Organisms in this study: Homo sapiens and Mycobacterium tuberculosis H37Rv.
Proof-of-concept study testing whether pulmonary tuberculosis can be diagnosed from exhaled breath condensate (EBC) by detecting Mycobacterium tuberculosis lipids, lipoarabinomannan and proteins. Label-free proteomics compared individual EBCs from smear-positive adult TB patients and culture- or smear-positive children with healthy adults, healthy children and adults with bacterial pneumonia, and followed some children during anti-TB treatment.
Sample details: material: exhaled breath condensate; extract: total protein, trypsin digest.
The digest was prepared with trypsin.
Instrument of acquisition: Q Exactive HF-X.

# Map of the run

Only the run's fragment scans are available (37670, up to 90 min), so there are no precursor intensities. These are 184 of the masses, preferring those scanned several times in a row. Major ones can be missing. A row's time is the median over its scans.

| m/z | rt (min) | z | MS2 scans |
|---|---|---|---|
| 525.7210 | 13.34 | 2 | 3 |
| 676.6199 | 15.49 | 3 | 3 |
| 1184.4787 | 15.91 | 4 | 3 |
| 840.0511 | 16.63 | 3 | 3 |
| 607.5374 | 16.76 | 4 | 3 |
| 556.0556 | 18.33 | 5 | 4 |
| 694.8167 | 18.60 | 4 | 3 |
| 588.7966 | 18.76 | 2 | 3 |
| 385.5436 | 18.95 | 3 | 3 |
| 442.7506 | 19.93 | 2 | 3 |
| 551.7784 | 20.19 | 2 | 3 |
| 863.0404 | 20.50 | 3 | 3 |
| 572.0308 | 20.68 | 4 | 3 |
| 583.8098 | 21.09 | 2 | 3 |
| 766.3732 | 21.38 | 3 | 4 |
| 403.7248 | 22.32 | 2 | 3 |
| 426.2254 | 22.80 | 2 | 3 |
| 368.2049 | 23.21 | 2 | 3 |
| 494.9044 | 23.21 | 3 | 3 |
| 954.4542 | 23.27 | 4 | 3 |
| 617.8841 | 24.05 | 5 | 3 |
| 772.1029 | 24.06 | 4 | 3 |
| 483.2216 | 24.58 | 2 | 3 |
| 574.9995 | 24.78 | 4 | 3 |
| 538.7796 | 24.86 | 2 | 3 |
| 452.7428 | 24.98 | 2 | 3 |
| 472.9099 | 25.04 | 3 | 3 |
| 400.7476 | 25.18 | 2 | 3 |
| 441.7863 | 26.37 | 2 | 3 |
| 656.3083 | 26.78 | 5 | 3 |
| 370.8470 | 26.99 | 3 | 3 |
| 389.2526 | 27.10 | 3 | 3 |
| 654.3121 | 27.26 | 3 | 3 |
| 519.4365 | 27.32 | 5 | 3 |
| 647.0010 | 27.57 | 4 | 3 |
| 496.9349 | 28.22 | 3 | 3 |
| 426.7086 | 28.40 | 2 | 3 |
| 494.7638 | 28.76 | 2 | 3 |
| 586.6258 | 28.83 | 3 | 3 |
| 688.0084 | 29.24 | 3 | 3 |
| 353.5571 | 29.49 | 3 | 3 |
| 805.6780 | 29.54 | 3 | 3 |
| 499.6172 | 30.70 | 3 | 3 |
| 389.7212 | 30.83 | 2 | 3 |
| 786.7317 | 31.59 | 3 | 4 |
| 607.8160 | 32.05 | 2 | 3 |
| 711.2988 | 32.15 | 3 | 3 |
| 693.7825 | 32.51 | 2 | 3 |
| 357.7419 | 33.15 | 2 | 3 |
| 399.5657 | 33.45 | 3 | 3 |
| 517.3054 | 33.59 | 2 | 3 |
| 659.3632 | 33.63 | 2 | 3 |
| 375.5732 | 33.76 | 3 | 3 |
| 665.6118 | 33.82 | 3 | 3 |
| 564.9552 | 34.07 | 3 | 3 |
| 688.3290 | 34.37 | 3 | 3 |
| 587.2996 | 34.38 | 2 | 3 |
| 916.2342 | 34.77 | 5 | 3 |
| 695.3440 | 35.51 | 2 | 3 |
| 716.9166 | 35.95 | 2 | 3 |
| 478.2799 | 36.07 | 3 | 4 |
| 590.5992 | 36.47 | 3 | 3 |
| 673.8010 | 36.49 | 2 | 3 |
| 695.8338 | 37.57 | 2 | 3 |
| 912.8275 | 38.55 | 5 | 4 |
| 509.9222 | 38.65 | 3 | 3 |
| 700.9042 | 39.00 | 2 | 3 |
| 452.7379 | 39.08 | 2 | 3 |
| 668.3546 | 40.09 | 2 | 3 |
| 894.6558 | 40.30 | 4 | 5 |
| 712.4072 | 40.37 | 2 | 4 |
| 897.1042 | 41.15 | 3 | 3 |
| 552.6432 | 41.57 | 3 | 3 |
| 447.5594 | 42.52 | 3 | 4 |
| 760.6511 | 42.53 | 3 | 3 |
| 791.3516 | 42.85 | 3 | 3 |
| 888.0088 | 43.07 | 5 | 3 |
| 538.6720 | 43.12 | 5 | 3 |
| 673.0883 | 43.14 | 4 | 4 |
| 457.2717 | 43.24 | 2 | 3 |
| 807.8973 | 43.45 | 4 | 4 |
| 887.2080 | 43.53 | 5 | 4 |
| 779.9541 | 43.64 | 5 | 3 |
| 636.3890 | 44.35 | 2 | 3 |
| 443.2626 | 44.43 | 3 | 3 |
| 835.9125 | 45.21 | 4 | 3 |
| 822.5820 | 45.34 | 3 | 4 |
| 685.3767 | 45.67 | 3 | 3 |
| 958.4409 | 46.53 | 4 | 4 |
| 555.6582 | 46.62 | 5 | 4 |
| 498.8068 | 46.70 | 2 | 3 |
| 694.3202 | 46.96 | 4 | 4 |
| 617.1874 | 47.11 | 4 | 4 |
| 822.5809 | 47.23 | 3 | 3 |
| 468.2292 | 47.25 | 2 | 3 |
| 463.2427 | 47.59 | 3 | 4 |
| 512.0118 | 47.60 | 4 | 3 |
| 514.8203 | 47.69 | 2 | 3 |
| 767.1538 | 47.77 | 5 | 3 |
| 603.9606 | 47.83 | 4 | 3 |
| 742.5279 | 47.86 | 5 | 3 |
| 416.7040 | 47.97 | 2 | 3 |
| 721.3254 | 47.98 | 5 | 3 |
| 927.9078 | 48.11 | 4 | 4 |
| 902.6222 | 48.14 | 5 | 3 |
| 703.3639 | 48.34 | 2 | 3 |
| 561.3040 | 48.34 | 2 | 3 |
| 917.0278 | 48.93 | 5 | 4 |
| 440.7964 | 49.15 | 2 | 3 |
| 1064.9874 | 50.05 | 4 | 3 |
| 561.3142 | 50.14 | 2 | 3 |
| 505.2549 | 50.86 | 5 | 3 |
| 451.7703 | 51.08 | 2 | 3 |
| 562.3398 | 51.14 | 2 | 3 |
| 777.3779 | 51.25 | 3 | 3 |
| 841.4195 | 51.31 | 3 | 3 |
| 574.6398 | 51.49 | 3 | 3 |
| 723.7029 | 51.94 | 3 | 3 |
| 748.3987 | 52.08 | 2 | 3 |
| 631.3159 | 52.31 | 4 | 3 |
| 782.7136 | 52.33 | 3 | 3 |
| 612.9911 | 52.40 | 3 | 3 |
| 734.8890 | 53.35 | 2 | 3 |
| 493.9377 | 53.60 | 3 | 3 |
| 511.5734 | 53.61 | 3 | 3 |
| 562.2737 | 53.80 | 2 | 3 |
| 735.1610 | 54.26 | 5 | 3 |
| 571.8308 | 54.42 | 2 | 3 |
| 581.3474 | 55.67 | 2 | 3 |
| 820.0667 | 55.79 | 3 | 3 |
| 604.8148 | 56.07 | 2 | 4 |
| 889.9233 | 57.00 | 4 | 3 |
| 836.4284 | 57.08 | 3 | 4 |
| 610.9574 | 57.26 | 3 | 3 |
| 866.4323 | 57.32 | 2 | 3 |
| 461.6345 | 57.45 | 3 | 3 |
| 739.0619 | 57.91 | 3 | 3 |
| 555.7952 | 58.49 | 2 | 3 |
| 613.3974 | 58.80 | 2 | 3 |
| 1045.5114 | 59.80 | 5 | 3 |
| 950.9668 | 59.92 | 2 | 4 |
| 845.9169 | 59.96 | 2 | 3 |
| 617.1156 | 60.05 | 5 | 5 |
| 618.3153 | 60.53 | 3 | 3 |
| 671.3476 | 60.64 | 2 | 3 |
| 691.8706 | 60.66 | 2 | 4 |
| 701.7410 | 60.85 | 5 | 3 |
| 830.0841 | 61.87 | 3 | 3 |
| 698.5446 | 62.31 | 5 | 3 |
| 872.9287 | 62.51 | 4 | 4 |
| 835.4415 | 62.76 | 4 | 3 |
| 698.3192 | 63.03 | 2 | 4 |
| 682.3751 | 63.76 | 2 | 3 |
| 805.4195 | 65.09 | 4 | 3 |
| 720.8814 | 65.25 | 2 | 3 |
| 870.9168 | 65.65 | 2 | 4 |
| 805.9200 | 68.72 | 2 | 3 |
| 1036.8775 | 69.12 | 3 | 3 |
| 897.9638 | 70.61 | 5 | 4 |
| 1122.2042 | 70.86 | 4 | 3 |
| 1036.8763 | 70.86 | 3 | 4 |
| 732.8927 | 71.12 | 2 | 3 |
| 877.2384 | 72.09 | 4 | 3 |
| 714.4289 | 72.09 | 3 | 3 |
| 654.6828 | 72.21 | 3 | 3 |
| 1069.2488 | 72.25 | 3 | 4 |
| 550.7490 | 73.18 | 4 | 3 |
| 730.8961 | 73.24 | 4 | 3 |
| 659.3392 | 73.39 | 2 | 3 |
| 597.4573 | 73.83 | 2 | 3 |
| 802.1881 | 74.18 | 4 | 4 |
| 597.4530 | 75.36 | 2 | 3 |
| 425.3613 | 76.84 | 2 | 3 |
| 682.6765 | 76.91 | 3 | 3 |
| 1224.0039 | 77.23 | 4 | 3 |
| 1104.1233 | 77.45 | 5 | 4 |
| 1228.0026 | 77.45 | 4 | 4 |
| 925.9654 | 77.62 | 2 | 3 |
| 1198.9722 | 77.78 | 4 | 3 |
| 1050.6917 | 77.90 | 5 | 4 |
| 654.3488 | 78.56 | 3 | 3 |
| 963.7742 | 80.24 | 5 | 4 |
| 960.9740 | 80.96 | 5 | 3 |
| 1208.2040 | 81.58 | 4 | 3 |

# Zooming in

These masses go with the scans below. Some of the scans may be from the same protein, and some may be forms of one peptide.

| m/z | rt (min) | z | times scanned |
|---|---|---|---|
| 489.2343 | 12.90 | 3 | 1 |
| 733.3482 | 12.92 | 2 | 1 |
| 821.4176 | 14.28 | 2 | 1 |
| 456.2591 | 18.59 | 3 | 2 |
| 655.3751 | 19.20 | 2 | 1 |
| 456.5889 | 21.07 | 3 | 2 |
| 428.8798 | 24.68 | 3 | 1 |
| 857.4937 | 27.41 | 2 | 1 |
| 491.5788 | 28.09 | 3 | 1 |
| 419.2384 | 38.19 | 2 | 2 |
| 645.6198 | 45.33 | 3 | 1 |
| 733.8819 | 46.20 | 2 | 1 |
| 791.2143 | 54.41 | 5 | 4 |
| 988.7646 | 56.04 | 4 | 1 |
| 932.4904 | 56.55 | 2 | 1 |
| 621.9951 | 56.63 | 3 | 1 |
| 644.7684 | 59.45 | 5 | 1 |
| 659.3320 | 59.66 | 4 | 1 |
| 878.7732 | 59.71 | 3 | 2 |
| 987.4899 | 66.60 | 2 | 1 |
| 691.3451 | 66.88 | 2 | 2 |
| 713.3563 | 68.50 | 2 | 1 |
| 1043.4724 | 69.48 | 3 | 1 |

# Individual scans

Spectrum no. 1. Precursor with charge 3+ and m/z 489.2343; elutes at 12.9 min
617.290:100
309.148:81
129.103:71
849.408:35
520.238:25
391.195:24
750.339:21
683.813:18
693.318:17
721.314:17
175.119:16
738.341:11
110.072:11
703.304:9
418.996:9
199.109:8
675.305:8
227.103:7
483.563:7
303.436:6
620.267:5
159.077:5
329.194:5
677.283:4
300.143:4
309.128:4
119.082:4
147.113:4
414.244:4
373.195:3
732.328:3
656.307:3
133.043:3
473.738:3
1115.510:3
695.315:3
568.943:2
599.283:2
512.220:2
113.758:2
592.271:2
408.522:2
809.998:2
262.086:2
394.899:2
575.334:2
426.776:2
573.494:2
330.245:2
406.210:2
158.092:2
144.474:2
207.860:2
Possible sequences:
1) VGTRCCTKPESER - secure, 99%
Fragment annotation:
m/z 175.119: y1
m/z 391.195: y3
m/z 520.238: y4
m/z 617.290: y5
m/z 309.148: y5++
m/z 373.195: y6++
m/z 683.813: y12++
m/z 414.244: b4
m/z 620.267: b6
m/z 721.314: b7
m/z 849.408: b8
m/z 473.738: b9++
m/z 158.092: y1-NH3
m/z 599.283: y5-H2O
m/z 300.143: y5-H2O++
m/z 675.305: y12-NH3++
m/z 703.304: b7-H2O
m/z 129.103: a2
m/z 592.271: a6
m/z 693.318: a7
m/z 483.563: precursor-NH3+++
m/z 159.077: internal GT
m/z 199.109: internal PE-CO
m/z 227.103: internal PE

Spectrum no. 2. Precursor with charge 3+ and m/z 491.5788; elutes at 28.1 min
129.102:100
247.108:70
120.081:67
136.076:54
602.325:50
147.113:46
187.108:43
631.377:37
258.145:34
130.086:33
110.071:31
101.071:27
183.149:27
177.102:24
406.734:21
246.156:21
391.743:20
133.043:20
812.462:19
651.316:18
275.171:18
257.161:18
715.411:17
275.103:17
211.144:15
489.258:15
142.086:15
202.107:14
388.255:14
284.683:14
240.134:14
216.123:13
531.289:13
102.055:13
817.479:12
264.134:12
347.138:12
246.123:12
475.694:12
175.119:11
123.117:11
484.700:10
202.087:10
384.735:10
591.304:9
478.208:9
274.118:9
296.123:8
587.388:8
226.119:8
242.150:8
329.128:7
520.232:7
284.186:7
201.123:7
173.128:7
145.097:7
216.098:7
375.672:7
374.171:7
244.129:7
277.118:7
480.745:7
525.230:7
Possible sequences:
1) QYGFC(cam)K(cm)GSVIQK - favoured, 75%
Fragment annotation:
m/z 147.113: y1
m/z 275.171: y2
m/z 388.255: y3
m/z 631.377: y6
m/z 817.479: y7
m/z 489.258: y8++
m/z 591.304: y10++
m/z 129.102: y1-H2O
m/z 130.086: y1-NH3
m/z 257.161: y2-H2O
m/z 258.145: y2-NH3
m/z 480.745: y8-NH3++
m/z 274.118: b2-H2O
m/z 275.103: b2-NH3
m/z 478.208: b4-H2O
m/z 484.700: b8-H2O++
m/z 101.071: a1
m/z 264.134: a2
m/z 226.119: internal GSV-H2O
m/z 244.129: internal GSV
m/z 120.081: F immonium
m/z 133.043: C(cam) immonium
m/z 136.076: Y immonium

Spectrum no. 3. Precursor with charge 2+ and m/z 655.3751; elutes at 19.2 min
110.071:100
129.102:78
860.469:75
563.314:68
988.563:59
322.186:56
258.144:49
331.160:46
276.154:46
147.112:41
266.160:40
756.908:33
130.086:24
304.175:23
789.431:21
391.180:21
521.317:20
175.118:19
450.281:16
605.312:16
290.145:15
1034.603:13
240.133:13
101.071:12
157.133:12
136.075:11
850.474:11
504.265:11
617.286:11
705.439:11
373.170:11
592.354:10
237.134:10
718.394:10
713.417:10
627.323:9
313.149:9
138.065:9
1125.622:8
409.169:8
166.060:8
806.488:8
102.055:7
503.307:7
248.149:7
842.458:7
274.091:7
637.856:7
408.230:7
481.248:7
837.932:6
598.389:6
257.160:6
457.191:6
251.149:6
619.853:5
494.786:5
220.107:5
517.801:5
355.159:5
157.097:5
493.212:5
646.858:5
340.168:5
Possible sequences:
1) ALHKAALTIDEK - secure, 99%
Fragment annotation:
m/z 147.112: y1
m/z 276.154: y2
m/z 391.180: y3
m/z 504.265: y4
m/z 605.312: y5
m/z 718.394: y6
m/z 789.431: y7
m/z 860.469: y8
m/z 988.563: y9
m/z 494.786: y9++
m/z 1125.622: y10
m/z 563.314: y10++
m/z 619.853: y11++
m/z 322.186: b3
m/z 450.281: b4
m/z 521.317: b5
m/z 592.354: b6
m/z 705.439: b7
m/z 806.488: b8
m/z 1034.603: b10
m/z 517.801: b10++
m/z 129.102: y1-H2O
m/z 130.086: y1-NH3
m/z 258.144: y2-H2O
m/z 373.170: y3-H2O
m/z 842.458: y8-H2O
m/z 304.175: b3-H2O
m/z 503.307: b5-H2O
m/z 157.133: a2
m/z 646.858: precursor-NH3++
m/z 251.149: internal LH
m/z 266.160: internal HK
m/z 102.055: E immonium
m/z 110.071: H immonium

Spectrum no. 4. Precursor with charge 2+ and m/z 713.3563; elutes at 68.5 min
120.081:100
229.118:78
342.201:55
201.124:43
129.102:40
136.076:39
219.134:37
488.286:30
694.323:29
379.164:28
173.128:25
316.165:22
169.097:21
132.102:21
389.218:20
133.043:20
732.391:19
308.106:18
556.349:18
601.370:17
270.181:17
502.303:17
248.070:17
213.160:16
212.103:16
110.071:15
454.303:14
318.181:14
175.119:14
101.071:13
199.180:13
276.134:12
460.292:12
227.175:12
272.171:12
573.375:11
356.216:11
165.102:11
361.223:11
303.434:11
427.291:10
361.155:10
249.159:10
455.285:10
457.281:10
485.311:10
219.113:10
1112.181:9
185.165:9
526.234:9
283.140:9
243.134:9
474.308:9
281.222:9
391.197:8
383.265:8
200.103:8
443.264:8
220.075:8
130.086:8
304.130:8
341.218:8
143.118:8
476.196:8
Possible sequences:
1) VELLYNPAFC(cam)SL - secure, 99%
Fragment annotation:
m/z 132.102: y1
m/z 219.134: y2
m/z 379.164: y3
m/z 526.234: y4
m/z 694.323: y6
m/z 229.118: b2
m/z 342.201: b3
m/z 455.285: b4
m/z 732.391: b6
m/z 361.155: y3-H2O
m/z 201.124: a2
m/z 427.291: a4
m/z 169.097: internal PA
m/z 199.180: internal LL-CO
m/z 212.103: internal NP
m/z 219.113: internal AF
m/z 220.075: internal C(cam)S-CO
m/z 227.175: internal LL
m/z 243.134: internal EL
m/z 248.070: internal C(cam)S
m/z 283.140: internal NPA
m/z 308.106: internal FC(cam)
m/z 316.165: internal PAF
m/z 356.216: internal ELL
m/z 391.197: internal LYN
m/z 476.196: internal PAFC(cam)
m/z 120.081: F immonium
m/z 133.043: C(cam) immonium
m/z 136.076: Y immonium

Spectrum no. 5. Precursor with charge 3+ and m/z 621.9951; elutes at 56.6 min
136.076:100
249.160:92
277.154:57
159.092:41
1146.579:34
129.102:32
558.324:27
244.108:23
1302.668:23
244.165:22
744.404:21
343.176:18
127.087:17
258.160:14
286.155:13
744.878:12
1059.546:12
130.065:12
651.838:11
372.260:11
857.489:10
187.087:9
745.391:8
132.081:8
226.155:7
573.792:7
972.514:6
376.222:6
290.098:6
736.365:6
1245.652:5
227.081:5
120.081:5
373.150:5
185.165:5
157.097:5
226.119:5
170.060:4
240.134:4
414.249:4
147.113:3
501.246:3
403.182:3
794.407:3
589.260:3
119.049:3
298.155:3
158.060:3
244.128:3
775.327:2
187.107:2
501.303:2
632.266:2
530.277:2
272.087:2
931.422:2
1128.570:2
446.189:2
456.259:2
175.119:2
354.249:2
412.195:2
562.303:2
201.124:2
Possible sequences:
1) YLVWGVSSDLWGEKPK - secure, 99%
Fragment annotation:
m/z 147.113: y1
m/z 244.165: y2
m/z 372.260: y3
m/z 501.303: y4
m/z 558.324: y5
m/z 744.404: y6
m/z 857.489: y7
m/z 972.514: y8
m/z 1059.546: y9
m/z 530.277: y9++
m/z 1146.579: y10
m/z 573.792: y10++
m/z 1245.652: y11
m/z 1302.668: y12
m/z 651.838: y12++
m/z 744.878: y13++
m/z 794.407: y14++
m/z 277.154: b2
m/z 376.222: b3
m/z 562.303: b4
m/z 129.102: y1-H2O
m/z 226.155: y2-H2O
m/z 354.249: y3-H2O
m/z 1128.570: y10-H2O
m/z 736.365: y13-NH3++
m/z 249.160: a2
m/z 157.097: internal GV
m/z 187.107: internal VS
m/z 226.119: internal GVS-H2O
m/z 244.108: internal WG
m/z 244.128: internal GVS
m/z 258.160: internal VW-CO
m/z 272.087: internal SSD-H2O
m/z 286.155: internal VW
m/z 290.098: internal SSD
m/z 343.176: internal VWG
m/z 373.150: internal WGE
m/z 403.182: internal SSDL
m/z 456.259: internal LVWG
m/z 501.246: internal WGEK
m/z 136.076: Y immonium
m/z 159.092: W immonium

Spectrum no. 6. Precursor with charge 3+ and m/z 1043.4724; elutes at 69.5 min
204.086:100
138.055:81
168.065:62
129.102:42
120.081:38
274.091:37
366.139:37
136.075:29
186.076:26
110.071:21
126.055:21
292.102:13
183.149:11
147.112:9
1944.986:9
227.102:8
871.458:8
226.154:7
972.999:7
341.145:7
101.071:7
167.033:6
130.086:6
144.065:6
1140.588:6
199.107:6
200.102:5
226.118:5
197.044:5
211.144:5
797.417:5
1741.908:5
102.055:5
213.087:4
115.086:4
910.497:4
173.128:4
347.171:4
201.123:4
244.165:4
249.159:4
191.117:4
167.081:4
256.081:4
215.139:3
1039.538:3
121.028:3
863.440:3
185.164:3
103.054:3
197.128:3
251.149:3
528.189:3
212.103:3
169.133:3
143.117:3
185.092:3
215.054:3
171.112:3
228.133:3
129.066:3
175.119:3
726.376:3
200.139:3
Possible sequences:
1) GLGFN(HexNAc3Hex3NeuAc1)LTELAEAEIHK - probable, 90%
Fragment annotation:
m/z 147.112: y1
m/z 726.376: y6
m/z 797.417: y7
m/z 910.497: y8
m/z 1039.538: y9
m/z 1140.588: y10
m/z 171.112: b2
m/z 228.133: b3
m/z 129.102: y1-H2O
m/z 130.086: y1-NH3
m/z 143.117: a2
m/z 200.139: a3
m/z 138.055: HexNAc fragment oxonium
m/z 144.065: HexNAc fragment oxonium
m/z 168.065: HexNAc-2H2O oxonium
m/z 186.076: HexNAc-H2O oxonium
m/z 204.086: HexNAc oxonium
m/z 274.091: NeuAc-H2O oxonium
m/z 292.102: NeuAc oxonium
m/z 366.139: HexHexNAc oxonium
m/z 528.189: Hex2HexNAc oxonium
m/z 871.458: Y0++
m/z 972.999: Y1++
m/z 1741.908: Y0
m/z 1944.986: Y1
m/z 197.128: internal LT-H2O
m/z 215.139: internal LT
m/z 251.149: internal IH
m/z 102.055: E immonium
m/z 110.071: H immonium
m/z 120.081: F immonium

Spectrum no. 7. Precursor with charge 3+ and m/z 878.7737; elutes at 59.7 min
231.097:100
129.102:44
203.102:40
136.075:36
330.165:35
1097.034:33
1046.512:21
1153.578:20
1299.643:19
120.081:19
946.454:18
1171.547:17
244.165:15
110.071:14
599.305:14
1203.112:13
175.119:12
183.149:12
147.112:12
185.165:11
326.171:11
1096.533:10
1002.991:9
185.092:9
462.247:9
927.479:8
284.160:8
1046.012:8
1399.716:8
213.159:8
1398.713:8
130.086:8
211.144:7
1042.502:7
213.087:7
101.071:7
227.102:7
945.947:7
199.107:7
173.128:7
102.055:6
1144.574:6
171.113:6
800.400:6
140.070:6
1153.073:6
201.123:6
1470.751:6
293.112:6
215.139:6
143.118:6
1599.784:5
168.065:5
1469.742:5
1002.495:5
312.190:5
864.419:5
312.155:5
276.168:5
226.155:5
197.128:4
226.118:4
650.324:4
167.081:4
Possible sequences:
1) TEVLTSLYEEAVKEDNTIHWTR - secure, 99%
Fragment annotation:
m/z 175.119: y1
m/z 276.168: y2
m/z 462.247: y3
m/z 599.305: y4
m/z 927.479: y7
m/z 1042.502: y8
m/z 1171.547: y9
m/z 1299.643: y10
m/z 650.324: y10++
m/z 1398.713: y11
m/z 1469.742: y12
m/z 864.419: y14++
m/z 945.947: y15++
m/z 1002.495: y16++
m/z 1046.012: y17++
m/z 1096.533: y18++
m/z 1153.073: y19++
m/z 231.097: b2
m/z 330.165: b3
m/z 1144.574: y19-NH3++
m/z 213.087: b2-H2O
m/z 312.155: b3-H2O
m/z 203.102: a2
m/z 143.118: internal AV-CO
m/z 171.113: internal AV
m/z 173.128: internal SL-CO
m/z 185.165: internal VL-CO
m/z 197.128: internal LT-H2O
m/z 201.123: internal SL
m/z 213.159: internal VL
m/z 215.139: internal LT
m/z 293.112: internal YE
m/z 102.055: E immonium
m/z 110.071: H immonium
m/z 136.075: Y immonium
m/z 1002.991: y16++ 13C
m/z 1399.716: y11 13C
m/z 1470.751: y12 13C

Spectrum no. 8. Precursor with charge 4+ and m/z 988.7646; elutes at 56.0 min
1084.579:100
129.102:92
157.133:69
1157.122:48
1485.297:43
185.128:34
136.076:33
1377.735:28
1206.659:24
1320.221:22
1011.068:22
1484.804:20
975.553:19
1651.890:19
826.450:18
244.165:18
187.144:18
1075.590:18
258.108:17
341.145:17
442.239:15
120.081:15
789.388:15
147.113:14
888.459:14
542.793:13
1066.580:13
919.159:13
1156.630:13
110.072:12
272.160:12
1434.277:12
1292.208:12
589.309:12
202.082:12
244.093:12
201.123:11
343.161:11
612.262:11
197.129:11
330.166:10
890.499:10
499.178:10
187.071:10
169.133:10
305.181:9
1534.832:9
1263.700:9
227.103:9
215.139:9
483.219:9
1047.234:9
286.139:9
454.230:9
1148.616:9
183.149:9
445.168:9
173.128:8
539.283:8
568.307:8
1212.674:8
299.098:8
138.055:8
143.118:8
Possible sequences:
1) AISNNEADAVTLDGGLVYEAGLKPNNLKPVVAEFHGTK - probable, 90%
Fragment annotation:
m/z 147.113: y1
m/z 305.181: y3
m/z 442.239: y4
m/z 589.309: y5
m/z 789.388: y7
m/z 888.459: y8
m/z 1084.579: y10
m/z 542.793: y10++
m/z 1212.674: y11
m/z 1156.630: y21++
m/z 185.128: b2
m/z 272.160: b3
m/z 129.102: y1-H2O
m/z 483.219: b5-NH3
m/z 612.262: b6-NH3
m/z 157.133: a2
m/z 244.165: a3
m/z 258.108: internal ADA
m/z 286.139: internal DAV
m/z 330.166: internal TLD
m/z 343.161: internal LDGG
m/z 445.168: internal SNNE
m/z 110.072: H immonium
m/z 120.081: F immonium
m/z 136.076: Y immonium

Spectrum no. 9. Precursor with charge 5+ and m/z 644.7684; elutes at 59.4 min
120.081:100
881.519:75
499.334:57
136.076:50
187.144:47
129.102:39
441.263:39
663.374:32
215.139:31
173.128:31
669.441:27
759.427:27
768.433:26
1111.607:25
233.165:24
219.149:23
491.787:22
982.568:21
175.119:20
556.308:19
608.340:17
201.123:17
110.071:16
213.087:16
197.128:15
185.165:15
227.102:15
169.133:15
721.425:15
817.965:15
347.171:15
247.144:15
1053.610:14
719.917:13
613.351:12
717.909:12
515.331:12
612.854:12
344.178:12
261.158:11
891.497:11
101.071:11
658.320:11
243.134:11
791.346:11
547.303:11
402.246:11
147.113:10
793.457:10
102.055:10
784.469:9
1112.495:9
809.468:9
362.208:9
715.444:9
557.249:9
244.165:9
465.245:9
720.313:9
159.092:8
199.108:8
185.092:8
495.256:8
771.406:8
Possible sequences:
1) VFTVDHKLLPVGQTVFITIETPDGIPVKR - secure, 99%
Fragment annotation:
m/z 175.119: y1
m/z 499.334: y4
m/z 669.441: y6
m/z 784.469: y7
m/z 881.519: y8
m/z 441.263: y8++
m/z 982.568: y9
m/z 491.787: y9++
m/z 1111.607: y10
m/z 556.308: y10++
m/z 612.854: y11++
m/z 663.374: y12++
m/z 719.917: y13++
m/z 793.457: y14++
m/z 247.144: b2
m/z 1053.610: b9
m/z 717.909: b13++
m/z 768.433: b14++
m/z 817.965: b15++
m/z 891.497: b16++
m/z 547.303: y10-H2O++
m/z 759.427: b14-H2O++
m/z 219.149: a2
m/z 169.133: internal PV-CO
m/z 173.128: internal TV-CO
m/z 185.092: internal PD-CO
m/z 187.144: internal IT-CO
m/z 197.128: internal PV
m/z 199.108: internal TP
m/z 201.123: internal TV
m/z 213.087: internal PD
m/z 215.139: internal IT
m/z 233.165: internal FI-CO
m/z 243.134: internal IE
m/z 261.158: internal FI
m/z 362.208: internal FIT
m/z 101.071: Q immonium
m/z 102.055: E immonium
m/z 110.071: H immonium
m/z 120.081: F immonium
m/z 613.351: y11++ 13C

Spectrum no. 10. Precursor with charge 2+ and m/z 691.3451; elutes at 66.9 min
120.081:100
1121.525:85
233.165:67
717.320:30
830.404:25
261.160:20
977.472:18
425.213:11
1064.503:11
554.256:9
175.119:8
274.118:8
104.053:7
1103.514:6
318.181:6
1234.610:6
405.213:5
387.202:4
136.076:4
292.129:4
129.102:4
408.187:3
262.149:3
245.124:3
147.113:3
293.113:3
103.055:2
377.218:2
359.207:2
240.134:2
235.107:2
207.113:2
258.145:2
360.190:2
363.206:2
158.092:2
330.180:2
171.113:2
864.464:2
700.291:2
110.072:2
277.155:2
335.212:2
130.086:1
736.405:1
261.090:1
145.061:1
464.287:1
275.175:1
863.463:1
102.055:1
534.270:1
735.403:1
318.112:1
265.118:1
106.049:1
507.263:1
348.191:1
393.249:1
Possible sequences:
1) FLGSFLYEYSR - secure, 99%
Fragment annotation:
m/z 175.119: y1
m/z 262.149: y2
m/z 425.213: y3
m/z 554.256: y4
m/z 717.320: y5
m/z 830.404: y6
m/z 977.472: y7
m/z 1064.503: y8
m/z 1121.525: y9
m/z 1234.610: y10
m/z 261.160: b2
m/z 318.181: b3
m/z 405.213: b4
m/z 158.092: y1-NH3
m/z 245.124: y2-NH3
m/z 408.187: y3-NH3
m/z 700.291: y5-NH3
m/z 1103.514: y9-H2O
m/z 387.202: b4-H2O
m/z 534.270: b5-H2O
m/z 233.165: a2
m/z 377.218: a4
m/z 145.061: internal GS
m/z 171.113: internal LG
m/z 207.113: internal SF-CO
m/z 235.107: internal SF
m/z 240.134: internal LGS-H2O
m/z 258.145: internal LGS
m/z 265.118: internal YE-CO
m/z 274.118: internal GSF-H2O
m/z 277.155: internal LY
m/z 292.129: internal GSF
m/z 293.113: internal YE
m/z 330.180: internal SFL-H2O
m/z 348.191: internal SFL
m/z 102.055: E immonium
m/z 120.081: F immonium
m/z 136.076: Y immonium

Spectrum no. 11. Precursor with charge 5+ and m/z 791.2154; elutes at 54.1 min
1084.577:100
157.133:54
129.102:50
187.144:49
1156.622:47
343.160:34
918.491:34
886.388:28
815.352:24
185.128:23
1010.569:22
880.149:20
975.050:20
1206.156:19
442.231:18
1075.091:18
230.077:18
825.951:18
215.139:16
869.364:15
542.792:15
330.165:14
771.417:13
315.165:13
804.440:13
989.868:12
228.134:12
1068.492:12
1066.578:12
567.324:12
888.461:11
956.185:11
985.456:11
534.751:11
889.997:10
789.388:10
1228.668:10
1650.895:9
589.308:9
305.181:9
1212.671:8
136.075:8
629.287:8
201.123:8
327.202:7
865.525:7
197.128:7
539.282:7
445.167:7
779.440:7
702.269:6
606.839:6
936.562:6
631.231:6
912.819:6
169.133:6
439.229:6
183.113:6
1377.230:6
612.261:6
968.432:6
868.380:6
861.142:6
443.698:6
Same neutral mass as scan 8, at another charge, but 2 min earlier. Recurring here: that scan's y3, y5, y7, y8, y10, y10++, y11 and y21++.
Possible sequences:
1) AISNNEADAVTLDGGLVYEAGLKPNNLKPVVAEFHGTK - secure, 99%
Fragment annotation:
m/z 305.181: y3
m/z 589.308: y5
m/z 789.388: y7
m/z 888.461: y8
m/z 1084.577: y10
m/z 542.792: y10++
m/z 1212.671: y11
m/z 606.839: y11++
m/z 1650.895: y15
m/z 825.951: y15++
m/z 889.997: y16++
m/z 975.050: y18++
m/z 1010.569: y19++
m/z 1075.091: y20++
m/z 1156.622: y21++
m/z 771.417: y21+++
m/z 1206.156: y22++
m/z 804.440: y22+++
m/z 861.142: y24+++
m/z 880.149: y25+++
m/z 1377.230: y26++
m/z 918.491: y26+++
m/z 956.185: y27+++
m/z 989.868: y28+++
m/z 185.128: b2
m/z 629.287: b6
m/z 815.352: b8
m/z 886.388: b9
m/z 985.456: b10
m/z 129.102: y1-H2O
m/z 612.261: b6-NH3
m/z 868.380: b9-H2O
m/z 869.364: b9-NH3
m/z 968.432: b10-NH3
m/z 1068.492: b11-H2O
m/z 157.133: a2
m/z 169.133: internal PV-CO
m/z 183.113: internal IS-H2O
m/z 187.144: internal TL-CO
m/z 197.128: internal PV
m/z 201.123: internal IS
m/z 215.139: internal TL
m/z 228.134: internal NL
m/z 230.077: internal DGG
m/z 315.165: internal ISN
m/z 327.202: internal GGLV
m/z 330.165: internal TLD
m/z 343.160: internal LDGG
m/z 439.229: internal PNNL
m/z 445.167: internal SNNE
m/z 567.324: internal PNNLK
m/z 136.075: Y immonium

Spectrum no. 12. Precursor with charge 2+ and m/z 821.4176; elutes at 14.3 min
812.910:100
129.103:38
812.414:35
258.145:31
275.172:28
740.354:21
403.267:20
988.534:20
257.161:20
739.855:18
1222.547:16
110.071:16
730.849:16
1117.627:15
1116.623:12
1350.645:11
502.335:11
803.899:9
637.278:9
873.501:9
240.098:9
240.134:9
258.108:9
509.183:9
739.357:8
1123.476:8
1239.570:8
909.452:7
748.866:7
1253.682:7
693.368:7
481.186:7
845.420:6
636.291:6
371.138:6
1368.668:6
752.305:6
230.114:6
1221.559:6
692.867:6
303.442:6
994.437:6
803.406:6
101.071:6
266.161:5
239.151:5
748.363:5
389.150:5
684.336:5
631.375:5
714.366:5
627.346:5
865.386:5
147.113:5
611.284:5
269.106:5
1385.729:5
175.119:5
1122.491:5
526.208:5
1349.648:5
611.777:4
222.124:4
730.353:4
Possible sequences:
1) QEMHKDLEEVKQK - secure, 99%
Fragment annotation:
m/z 147.113: y1
m/z 275.172: y2
m/z 403.267: y3
m/z 502.335: y4
m/z 631.375: y5
m/z 873.501: y7
m/z 988.534: y8
m/z 1116.623: y9
m/z 1253.682: y10
m/z 627.346: y10++
m/z 692.867: y11++
m/z 258.108: b2
m/z 389.150: b3
m/z 526.208: b4
m/z 1239.570: b10
m/z 684.336: b11++
m/z 748.363: b12++
m/z 129.103: y1-H2O
m/z 257.161: y2-H2O
m/z 258.145: y2-NH3
m/z 748.866: y12-NH3++
m/z 240.098: b2-H2O
m/z 371.138: b3-H2O
m/z 509.183: b4-NH3
m/z 636.291: b5-H2O
m/z 637.278: b5-NH3
m/z 752.305: b6-NH3
m/z 865.386: b7-NH3
m/z 994.437: b8-NH3
m/z 1122.491: b9-H2O
m/z 1123.476: b9-NH3
m/z 1221.559: b10-H2O
m/z 1222.547: b10-NH3
m/z 611.284: b10-H2O++
m/z 611.777: b10-NH3++
m/z 1349.648: b11-H2O
m/z 1350.645: b11-NH3
m/z 739.357: b12-H2O++
m/z 739.855: b12-NH3++
m/z 101.071: a1
m/z 230.114: a2
m/z 812.414: precursor-H2O++
m/z 812.910: precursor-NH3++
m/z 266.161: internal HK
m/z 269.106: internal MH
m/z 110.071: H immonium
m/z 693.368: y11++ 13C
m/z 740.354: b12-NH3++ 13C
m/z 1117.627: y9 13C

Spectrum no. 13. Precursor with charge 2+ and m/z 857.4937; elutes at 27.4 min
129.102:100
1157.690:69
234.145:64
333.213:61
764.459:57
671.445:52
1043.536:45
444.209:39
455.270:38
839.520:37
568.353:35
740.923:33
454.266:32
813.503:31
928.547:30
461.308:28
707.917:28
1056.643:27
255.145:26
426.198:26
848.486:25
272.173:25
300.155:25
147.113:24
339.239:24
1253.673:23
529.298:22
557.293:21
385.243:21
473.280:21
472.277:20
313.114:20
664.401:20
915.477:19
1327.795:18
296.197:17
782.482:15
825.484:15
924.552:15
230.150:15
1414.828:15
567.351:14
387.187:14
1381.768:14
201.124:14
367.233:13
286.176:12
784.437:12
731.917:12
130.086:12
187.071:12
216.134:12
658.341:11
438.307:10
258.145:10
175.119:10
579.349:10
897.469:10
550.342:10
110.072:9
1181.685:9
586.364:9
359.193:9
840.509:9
Possible sequences:
1) ADLSGITKEQPLKVSK - secure, 99%
Fragment annotation:
m/z 147.113: y1
m/z 234.145: y2
m/z 333.213: y3
m/z 461.308: y4
m/z 671.445: y6
m/z 928.547: y8
m/z 1056.643: y9
m/z 1157.690: y10
m/z 579.349: y10++
m/z 1327.795: y12
m/z 664.401: y12++
m/z 1414.828: y13
m/z 707.917: y13++
m/z 764.459: y14++
m/z 187.071: b2
m/z 300.155: b3
m/z 387.187: b4
m/z 444.209: b5
m/z 557.293: b6
m/z 658.341: b7
m/z 915.477: b9
m/z 1043.536: b10
m/z 1253.673: b12
m/z 1381.768: b13
m/z 740.923: b14++
m/z 784.437: b15++
m/z 129.102: y1-H2O
m/z 130.086: y1-NH3
m/z 216.134: y2-H2O
m/z 782.482: y7-NH3
m/z 426.198: b5-H2O
m/z 897.469: b9-H2O
m/z 731.917: b14-H2O++
m/z 359.193: a4
m/z 529.298: a6
m/z 848.486: precursor-H2O++
m/z 201.124: internal LS
m/z 230.150: internal TK
m/z 258.145: internal KE
m/z 339.239: internal PLK
m/z 438.307: internal PLKV
m/z 472.277: internal ITKE

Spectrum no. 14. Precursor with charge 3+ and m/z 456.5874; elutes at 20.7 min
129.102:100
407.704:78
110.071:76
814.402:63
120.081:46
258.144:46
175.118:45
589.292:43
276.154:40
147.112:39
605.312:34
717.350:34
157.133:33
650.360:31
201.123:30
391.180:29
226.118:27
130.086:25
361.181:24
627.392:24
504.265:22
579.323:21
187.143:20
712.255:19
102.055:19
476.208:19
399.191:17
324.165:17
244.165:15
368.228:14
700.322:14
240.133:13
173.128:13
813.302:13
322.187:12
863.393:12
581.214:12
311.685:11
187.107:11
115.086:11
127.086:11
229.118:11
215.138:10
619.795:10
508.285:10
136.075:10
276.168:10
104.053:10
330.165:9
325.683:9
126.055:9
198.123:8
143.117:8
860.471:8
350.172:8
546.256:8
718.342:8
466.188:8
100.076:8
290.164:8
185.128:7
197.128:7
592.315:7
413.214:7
Against scan 3, the neutral mass is about 58.00 Da heavier. The peaks in common include scan 3's b3, y1, y2, y3, y4, y5 and y8. Shifted by that mass, divided by the ion's charge: scan 3's b4 to 508.285, b5 to 579.323, b6 to 650.360, y10++ to 592.315.
Possible sequences:
1) ALHK(cm)AALTIDEK - favoured, 75%
Fragment annotation:
m/z 147.112: y1
m/z 276.154: y2
m/z 391.180: y3
m/z 504.265: y4
m/z 605.312: y5
m/z 860.471: y8
m/z 592.315: y10++
m/z 185.128: b2
m/z 322.187: b3
m/z 508.285: b4
m/z 579.323: b5
m/z 290.164: b5++
m/z 650.360: b6
m/z 325.683: b6++
m/z 129.102: y1-H2O
m/z 130.086: y1-NH3
m/z 258.144: y2-H2O
m/z 157.133: a2
m/z 330.165: internal TID
m/z 102.055: E immonium
m/z 110.071: H immonium

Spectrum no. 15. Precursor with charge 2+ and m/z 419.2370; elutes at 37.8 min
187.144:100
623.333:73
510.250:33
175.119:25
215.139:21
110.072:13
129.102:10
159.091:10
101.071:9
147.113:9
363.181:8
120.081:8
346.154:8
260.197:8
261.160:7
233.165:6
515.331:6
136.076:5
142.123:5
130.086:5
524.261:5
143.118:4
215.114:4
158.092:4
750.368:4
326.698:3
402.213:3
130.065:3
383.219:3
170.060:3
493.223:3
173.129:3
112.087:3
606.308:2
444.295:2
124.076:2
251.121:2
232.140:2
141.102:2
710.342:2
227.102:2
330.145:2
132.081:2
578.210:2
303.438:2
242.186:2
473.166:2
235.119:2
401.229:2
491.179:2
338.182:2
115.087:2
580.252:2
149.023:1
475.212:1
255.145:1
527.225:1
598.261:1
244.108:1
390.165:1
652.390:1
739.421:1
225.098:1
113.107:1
Possible sequences:
1) TIIFMGR - secure, 99%
Fragment annotation:
m/z 175.119: y1
m/z 232.140: y2
m/z 363.181: y3
m/z 510.250: y4
m/z 623.333: y5
m/z 215.139: b2
m/z 158.092: y1-NH3
m/z 215.114: y2-NH3
m/z 346.154: y3-NH3
m/z 493.223: y4-NH3
m/z 606.308: y5-NH3
m/z 187.144: a2
m/z 233.165: internal IF-CO
m/z 261.160: internal IF
m/z 112.087: R-NH3 immonium
m/z 120.081: F immonium

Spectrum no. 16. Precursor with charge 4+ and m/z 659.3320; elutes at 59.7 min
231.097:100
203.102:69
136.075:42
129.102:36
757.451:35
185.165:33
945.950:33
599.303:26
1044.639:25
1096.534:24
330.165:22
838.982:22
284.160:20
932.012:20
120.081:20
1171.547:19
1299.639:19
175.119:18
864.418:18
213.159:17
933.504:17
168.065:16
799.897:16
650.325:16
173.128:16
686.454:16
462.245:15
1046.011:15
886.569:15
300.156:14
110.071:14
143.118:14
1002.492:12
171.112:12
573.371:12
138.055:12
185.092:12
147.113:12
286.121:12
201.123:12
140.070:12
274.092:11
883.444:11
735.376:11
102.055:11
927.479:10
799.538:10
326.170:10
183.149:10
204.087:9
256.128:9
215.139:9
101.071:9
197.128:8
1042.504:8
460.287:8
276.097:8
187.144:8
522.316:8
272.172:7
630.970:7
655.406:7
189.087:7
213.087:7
Same neutral mass as scan 7, in a different charge state and at about the same time. Recurring here: scan 7's y9, y10, y10++, y14++, y15++, y16++, y17++ and y18++.
Possible sequences:
1) TEVLTSLYEEAVKEDNTIHWTR - secure, 99%
Fragment annotation:
m/z 175.119: y1
m/z 462.245: y3
m/z 599.303: y4
m/z 300.156: y4++
m/z 927.479: y7
m/z 1042.504: y8
m/z 1171.547: y9
m/z 1299.639: y10
m/z 650.325: y10++
m/z 735.376: y12++
m/z 799.897: y13++
m/z 864.418: y14++
m/z 945.950: y15++
m/z 630.970: y15+++
m/z 1002.492: y16++
m/z 1046.011: y17++
m/z 1096.534: y18++
m/z 231.097: b2
m/z 330.165: b3
m/z 213.087: b2-H2O
m/z 203.102: a2
m/z 143.118: internal AV-CO
m/z 171.112: internal AV
m/z 173.128: internal SL-CO
m/z 185.165: internal VL-CO
m/z 187.144: internal LT-CO
m/z 189.087: internal TS
m/z 197.128: internal LT-H2O
m/z 201.123: internal SL
m/z 213.159: internal VL
m/z 215.139: internal LT
m/z 102.055: E immonium
m/z 110.071: H immonium
m/z 136.075: Y immonium

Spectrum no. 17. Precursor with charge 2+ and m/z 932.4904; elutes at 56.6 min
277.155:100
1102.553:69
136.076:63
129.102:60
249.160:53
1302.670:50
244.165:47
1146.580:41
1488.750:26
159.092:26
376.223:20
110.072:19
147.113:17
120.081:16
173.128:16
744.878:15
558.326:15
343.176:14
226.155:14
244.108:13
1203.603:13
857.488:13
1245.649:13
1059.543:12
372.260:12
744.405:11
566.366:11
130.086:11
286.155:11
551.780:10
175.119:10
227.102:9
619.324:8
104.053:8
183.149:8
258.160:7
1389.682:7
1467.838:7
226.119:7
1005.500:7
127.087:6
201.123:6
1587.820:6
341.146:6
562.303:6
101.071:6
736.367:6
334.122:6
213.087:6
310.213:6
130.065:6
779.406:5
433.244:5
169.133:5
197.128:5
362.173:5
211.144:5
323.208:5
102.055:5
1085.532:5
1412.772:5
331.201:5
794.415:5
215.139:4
The same neutral mass as scan 5, in a different charge state and at about the same time. Recurring here: that scan's y6, y7, y9, y10, y11, y12, y13++ and y14++.
Possible sequences:
1) YLVWGVSSDLWGEKPK - secure, 99%
Fragment annotation:
m/z 147.113: y1
m/z 244.165: y2
m/z 372.260: y3
m/z 558.326: y5
m/z 744.405: y6
m/z 857.488: y7
m/z 1059.543: y9
m/z 1146.580: y10
m/z 1245.649: y11
m/z 1302.670: y12
m/z 1488.750: y13
m/z 744.878: y13++
m/z 1587.820: y14
m/z 794.415: y14++
m/z 277.155: b2
m/z 376.223: b3
m/z 562.303: b4
m/z 619.324: b5
m/z 129.102: y1-H2O
m/z 130.086: y1-NH3
m/z 226.155: y2-H2O
m/z 736.367: y13-NH3++
m/z 1102.553: b10-H2O
m/z 249.160: a2
m/z 244.108: internal WG
m/z 258.160: internal VW-CO
m/z 286.155: internal VW
m/z 343.176: internal VWG
m/z 102.055: E immonium
m/z 136.076: Y immonium
m/z 159.092: W immonium

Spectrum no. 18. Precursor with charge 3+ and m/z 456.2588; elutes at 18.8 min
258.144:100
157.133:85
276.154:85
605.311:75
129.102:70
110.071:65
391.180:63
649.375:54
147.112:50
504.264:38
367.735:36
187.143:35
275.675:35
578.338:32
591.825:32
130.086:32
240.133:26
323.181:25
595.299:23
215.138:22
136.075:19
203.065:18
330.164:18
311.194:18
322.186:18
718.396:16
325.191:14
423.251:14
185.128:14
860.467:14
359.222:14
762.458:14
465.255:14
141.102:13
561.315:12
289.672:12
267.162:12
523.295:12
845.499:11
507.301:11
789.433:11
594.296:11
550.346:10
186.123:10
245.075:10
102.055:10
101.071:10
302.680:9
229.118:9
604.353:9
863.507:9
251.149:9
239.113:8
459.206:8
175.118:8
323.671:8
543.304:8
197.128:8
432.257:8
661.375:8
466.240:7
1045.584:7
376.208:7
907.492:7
Relative to scan 3, the neutral mass is about 57.02 Da heavier. Recurring here: that scan's y1, y2, y3, y4, y5, y6, y7 and y8. Moved by the same mass: scan 3's b4 to 507.301, b5 to 578.338, b6 to 649.375, b7 to 762.458, b8 to 863.507.
Possible sequences:
1) ALHK(cam)AALTIDEK - probable, 90%
Fragment annotation:
m/z 147.112: y1
m/z 276.154: y2
m/z 391.180: y3
m/z 504.264: y4
m/z 605.311: y5
m/z 718.396: y6
m/z 789.433: y7
m/z 860.467: y8
m/z 1045.584: y9
m/z 523.295: y9++
m/z 591.825: y10++
m/z 185.128: b2
m/z 322.186: b3
m/z 507.301: b4
m/z 578.338: b5
m/z 289.672: b5++
m/z 649.375: b6
m/z 325.191: b6++
m/z 762.458: b7
m/z 863.507: b8
m/z 432.257: b8++
m/z 129.102: y1-H2O
m/z 130.086: y1-NH3
m/z 258.144: y2-H2O
m/z 561.315: b5-NH3
m/z 845.499: b8-H2O
m/z 423.251: b8-H2O++
m/z 157.133: a2
m/z 550.346: a5
m/z 187.143: internal LT-CO
m/z 197.128: internal LT-H2O
m/z 215.138: internal LT
m/z 229.118: internal ID
m/z 245.075: internal DE
m/z 251.149: internal LH
m/z 323.181: internal HK(cam)
m/z 330.164: internal TID
m/z 459.206: internal TIDE
m/z 465.255: internal HK(cam)AA
m/z 102.055: E immonium
m/z 110.071: H immonium

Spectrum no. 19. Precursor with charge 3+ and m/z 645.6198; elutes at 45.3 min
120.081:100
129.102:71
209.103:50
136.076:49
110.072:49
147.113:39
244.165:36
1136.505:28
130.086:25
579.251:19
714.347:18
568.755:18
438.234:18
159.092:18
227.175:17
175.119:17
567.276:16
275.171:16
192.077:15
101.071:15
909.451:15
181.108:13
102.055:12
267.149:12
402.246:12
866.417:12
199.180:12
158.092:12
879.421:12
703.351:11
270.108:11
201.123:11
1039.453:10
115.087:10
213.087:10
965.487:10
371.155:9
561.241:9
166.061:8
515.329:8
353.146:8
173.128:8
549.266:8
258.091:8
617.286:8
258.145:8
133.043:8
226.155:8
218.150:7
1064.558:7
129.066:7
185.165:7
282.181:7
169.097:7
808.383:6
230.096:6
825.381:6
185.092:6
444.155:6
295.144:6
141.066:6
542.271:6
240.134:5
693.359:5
Possible sequences:
1) FFSASC(cam)VPC(cam)ADQSSFPK - secure, 99%
Fragment annotation:
m/z 147.113: y1
m/z 244.165: y2
m/z 693.359: y6
m/z 808.383: y7
m/z 879.421: y8
m/z 1039.453: y9
m/z 1136.505: y10
m/z 568.755: y10++
m/z 295.144: b2
m/z 129.102: y1-H2O
m/z 130.086: y1-NH3
m/z 226.155: y2-H2O
m/z 267.149: a2
m/z 444.155: internal PC(cam)AD
m/z 101.071: Q immonium
m/z 120.081: F immonium
m/z 133.043: C(cam) immonium

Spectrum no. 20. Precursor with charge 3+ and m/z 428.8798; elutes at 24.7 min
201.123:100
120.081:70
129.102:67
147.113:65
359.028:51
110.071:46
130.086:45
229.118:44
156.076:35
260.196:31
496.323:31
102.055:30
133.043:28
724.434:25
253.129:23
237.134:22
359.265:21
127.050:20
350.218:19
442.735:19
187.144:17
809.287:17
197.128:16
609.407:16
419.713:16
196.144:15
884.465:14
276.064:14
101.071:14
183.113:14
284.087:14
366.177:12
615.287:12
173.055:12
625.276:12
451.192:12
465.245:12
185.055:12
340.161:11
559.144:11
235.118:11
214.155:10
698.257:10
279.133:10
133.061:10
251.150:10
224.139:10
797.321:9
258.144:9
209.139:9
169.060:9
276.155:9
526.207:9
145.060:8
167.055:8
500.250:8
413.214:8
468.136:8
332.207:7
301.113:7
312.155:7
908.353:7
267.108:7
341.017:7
Possible sequences:
1) VEGDC(cam)DIHVLK - secure, 99%
Fragment annotation:
m/z 147.113: y1
m/z 260.196: y2
m/z 359.265: y3
m/z 496.323: y4
m/z 609.407: y5
m/z 724.434: y6
m/z 884.465: y7
m/z 442.735: y7++
m/z 500.250: y8++
m/z 229.118: b2
m/z 129.102: y1-H2O
m/z 130.086: y1-NH3
m/z 908.353: b8-H2O
m/z 201.123: a2
m/z 258.144: a3
m/z 350.218: internal IHV
m/z 366.177: internal DIH
m/z 465.245: internal DIHV
m/z 526.207: internal C(cam)DIH
m/z 102.055: E immonium
m/z 110.071: H immonium
m/z 133.043: C(cam) immonium

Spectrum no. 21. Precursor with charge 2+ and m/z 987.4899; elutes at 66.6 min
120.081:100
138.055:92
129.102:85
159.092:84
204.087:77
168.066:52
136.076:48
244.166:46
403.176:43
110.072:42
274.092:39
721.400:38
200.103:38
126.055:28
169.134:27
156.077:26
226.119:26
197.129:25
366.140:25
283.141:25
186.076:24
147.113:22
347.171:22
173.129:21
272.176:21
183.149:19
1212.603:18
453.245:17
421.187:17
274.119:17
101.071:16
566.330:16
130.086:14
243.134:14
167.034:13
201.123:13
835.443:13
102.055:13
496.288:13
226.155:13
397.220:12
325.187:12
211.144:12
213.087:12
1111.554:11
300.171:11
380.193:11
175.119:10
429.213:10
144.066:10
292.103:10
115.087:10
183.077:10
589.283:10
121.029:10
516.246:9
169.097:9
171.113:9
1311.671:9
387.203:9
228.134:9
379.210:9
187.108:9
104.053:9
Possible sequences:
1) FSWIEVTFENPQVQIH - secure, 99%
Fragment annotation:
m/z 156.077: y1
m/z 397.220: y3
m/z 496.288: y4
m/z 721.400: y6
m/z 835.443: y7
m/z 1111.554: y9
m/z 1212.603: y10
m/z 1311.671: y11
m/z 421.187: b3
m/z 379.210: y3-H2O
m/z 380.193: y3-NH3
m/z 403.176: b3-H2O
m/z 325.187: internal PQV
m/z 387.203: internal SWI
m/z 429.213: internal WIE
m/z 453.245: internal PQVQ
m/z 516.246: internal SWIE
m/z 566.330: internal PQVQI
m/z 101.071: Q immonium
m/z 102.055: E immonium
m/z 110.072: H immonium
m/z 120.081: F immonium
m/z 159.092: W immonium

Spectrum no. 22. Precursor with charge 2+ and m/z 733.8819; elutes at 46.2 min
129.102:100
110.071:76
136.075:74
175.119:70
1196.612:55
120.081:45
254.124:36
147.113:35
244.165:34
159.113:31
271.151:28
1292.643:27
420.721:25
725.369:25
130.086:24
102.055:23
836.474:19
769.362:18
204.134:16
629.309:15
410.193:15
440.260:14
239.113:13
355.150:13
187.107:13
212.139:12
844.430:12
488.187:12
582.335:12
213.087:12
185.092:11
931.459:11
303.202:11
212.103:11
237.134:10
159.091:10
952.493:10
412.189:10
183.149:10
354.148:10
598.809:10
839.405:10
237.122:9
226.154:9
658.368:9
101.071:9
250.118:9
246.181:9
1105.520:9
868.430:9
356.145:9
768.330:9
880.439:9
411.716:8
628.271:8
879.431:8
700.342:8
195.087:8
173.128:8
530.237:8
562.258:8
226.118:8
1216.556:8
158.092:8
Possible sequences:
1) NRPFLC(cam)ILYDR - favoured, 65%
Fragment annotation:
m/z 175.119: y1
m/z 839.405: y6
m/z 952.493: y7
m/z 1196.612: y9
m/z 598.809: y9++
m/z 271.151: b2
m/z 1292.643: b10
m/z 158.092: y1-NH3
m/z 254.124: b2-NH3
m/z 725.369: precursor-NH3++
m/z 120.081: F immonium
m/z 136.075: Y immonium

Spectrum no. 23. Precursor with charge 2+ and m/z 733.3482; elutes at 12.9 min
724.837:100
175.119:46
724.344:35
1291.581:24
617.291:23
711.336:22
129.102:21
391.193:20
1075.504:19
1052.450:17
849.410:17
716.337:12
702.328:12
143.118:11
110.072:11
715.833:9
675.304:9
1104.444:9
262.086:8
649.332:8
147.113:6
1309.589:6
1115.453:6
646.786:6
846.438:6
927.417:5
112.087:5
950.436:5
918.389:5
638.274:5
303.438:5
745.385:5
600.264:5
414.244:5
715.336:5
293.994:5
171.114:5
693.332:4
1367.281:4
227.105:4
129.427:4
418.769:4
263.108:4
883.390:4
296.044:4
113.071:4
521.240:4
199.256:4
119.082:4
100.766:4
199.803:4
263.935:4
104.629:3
Same neutral mass as scan 1, in a different charge state and at about the same time. Recurring here: scan 1's b4, b8, y1, y3 and y5.
Possible sequences:
1) VGTRCCTKPESER - secure, 99%
Fragment annotation:
m/z 175.119: y1
m/z 391.193: y3
m/z 617.291: y5
m/z 745.385: y6
m/z 846.438: y7
m/z 1052.450: y9
m/z 1309.589: y11
m/z 414.244: b4
m/z 849.410: b8
m/z 1075.504: b10
m/z 1291.581: b12
m/z 600.264: y5-NH3
m/z 646.786: y11-NH3++
m/z 675.304: y12-NH3++
m/z 129.102: a2
m/z 724.344: precursor-H2O++
m/z 724.837: precursor-NH3++
m/z 227.105: internal PE
m/z 112.087: R-NH3 immonium

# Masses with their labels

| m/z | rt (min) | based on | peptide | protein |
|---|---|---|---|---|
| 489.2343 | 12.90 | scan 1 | VGTRCCTKPESER | - |
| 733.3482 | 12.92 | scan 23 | VGTRCCTKPESER | - |
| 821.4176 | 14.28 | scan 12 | QEMHKDLEEVKQK | - |
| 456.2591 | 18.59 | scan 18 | ALHK(cam)AALTIDEK | - |
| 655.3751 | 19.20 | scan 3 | ALHKAALTIDEK | - |
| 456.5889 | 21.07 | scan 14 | ALHK(cm)AALTIDEK (uncertain) | - |
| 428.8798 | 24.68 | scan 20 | VEGDC(cam)DIHVLK | - |
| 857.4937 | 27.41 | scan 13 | ADLSGITKEQPLKVSK | - |
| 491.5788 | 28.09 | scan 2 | QYGFC(cam)K(cm)GSVIQK (uncertain) | - |
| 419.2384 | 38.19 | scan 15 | TIIFMGR | SERPINC1 (or a close relative) |
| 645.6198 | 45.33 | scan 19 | FFSASC(cam)VPC(cam)ADQSSFPK | - |
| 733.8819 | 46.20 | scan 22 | NRPFLC(cam)ILYDR (uncertain) | - |
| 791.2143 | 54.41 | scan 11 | AISNNEADAVTLDGGLVYEAGLKPNNLKPVVAEFHGTK | - |
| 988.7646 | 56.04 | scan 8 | AISNNEADAVTLDGGLVYEAGLKPNNLKPVVAEFHGTK | - |
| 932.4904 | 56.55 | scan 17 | YLVWGVSSDLWGEKPK | - |
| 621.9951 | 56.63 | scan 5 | YLVWGVSSDLWGEKPK | - |
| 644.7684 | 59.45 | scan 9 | VFTVDHKLLPVGQTVFITIETPDGIPVKR | - |
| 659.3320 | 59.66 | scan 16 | TEVLTSLYEEAVKEDNTIHWTR | - |
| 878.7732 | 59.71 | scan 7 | TEVLTSLYEEAVKEDNTIHWTR | - |
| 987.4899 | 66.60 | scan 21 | FSWIEVTFENPQVQIH | - |
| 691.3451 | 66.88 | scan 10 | FLGSFLYEYSR | - |
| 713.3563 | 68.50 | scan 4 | VELLYNPAFC(cam)SL | - |
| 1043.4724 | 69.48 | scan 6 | GLGFN(HexNAc3Hex3NeuAc1)LTELAEAEIHK | - |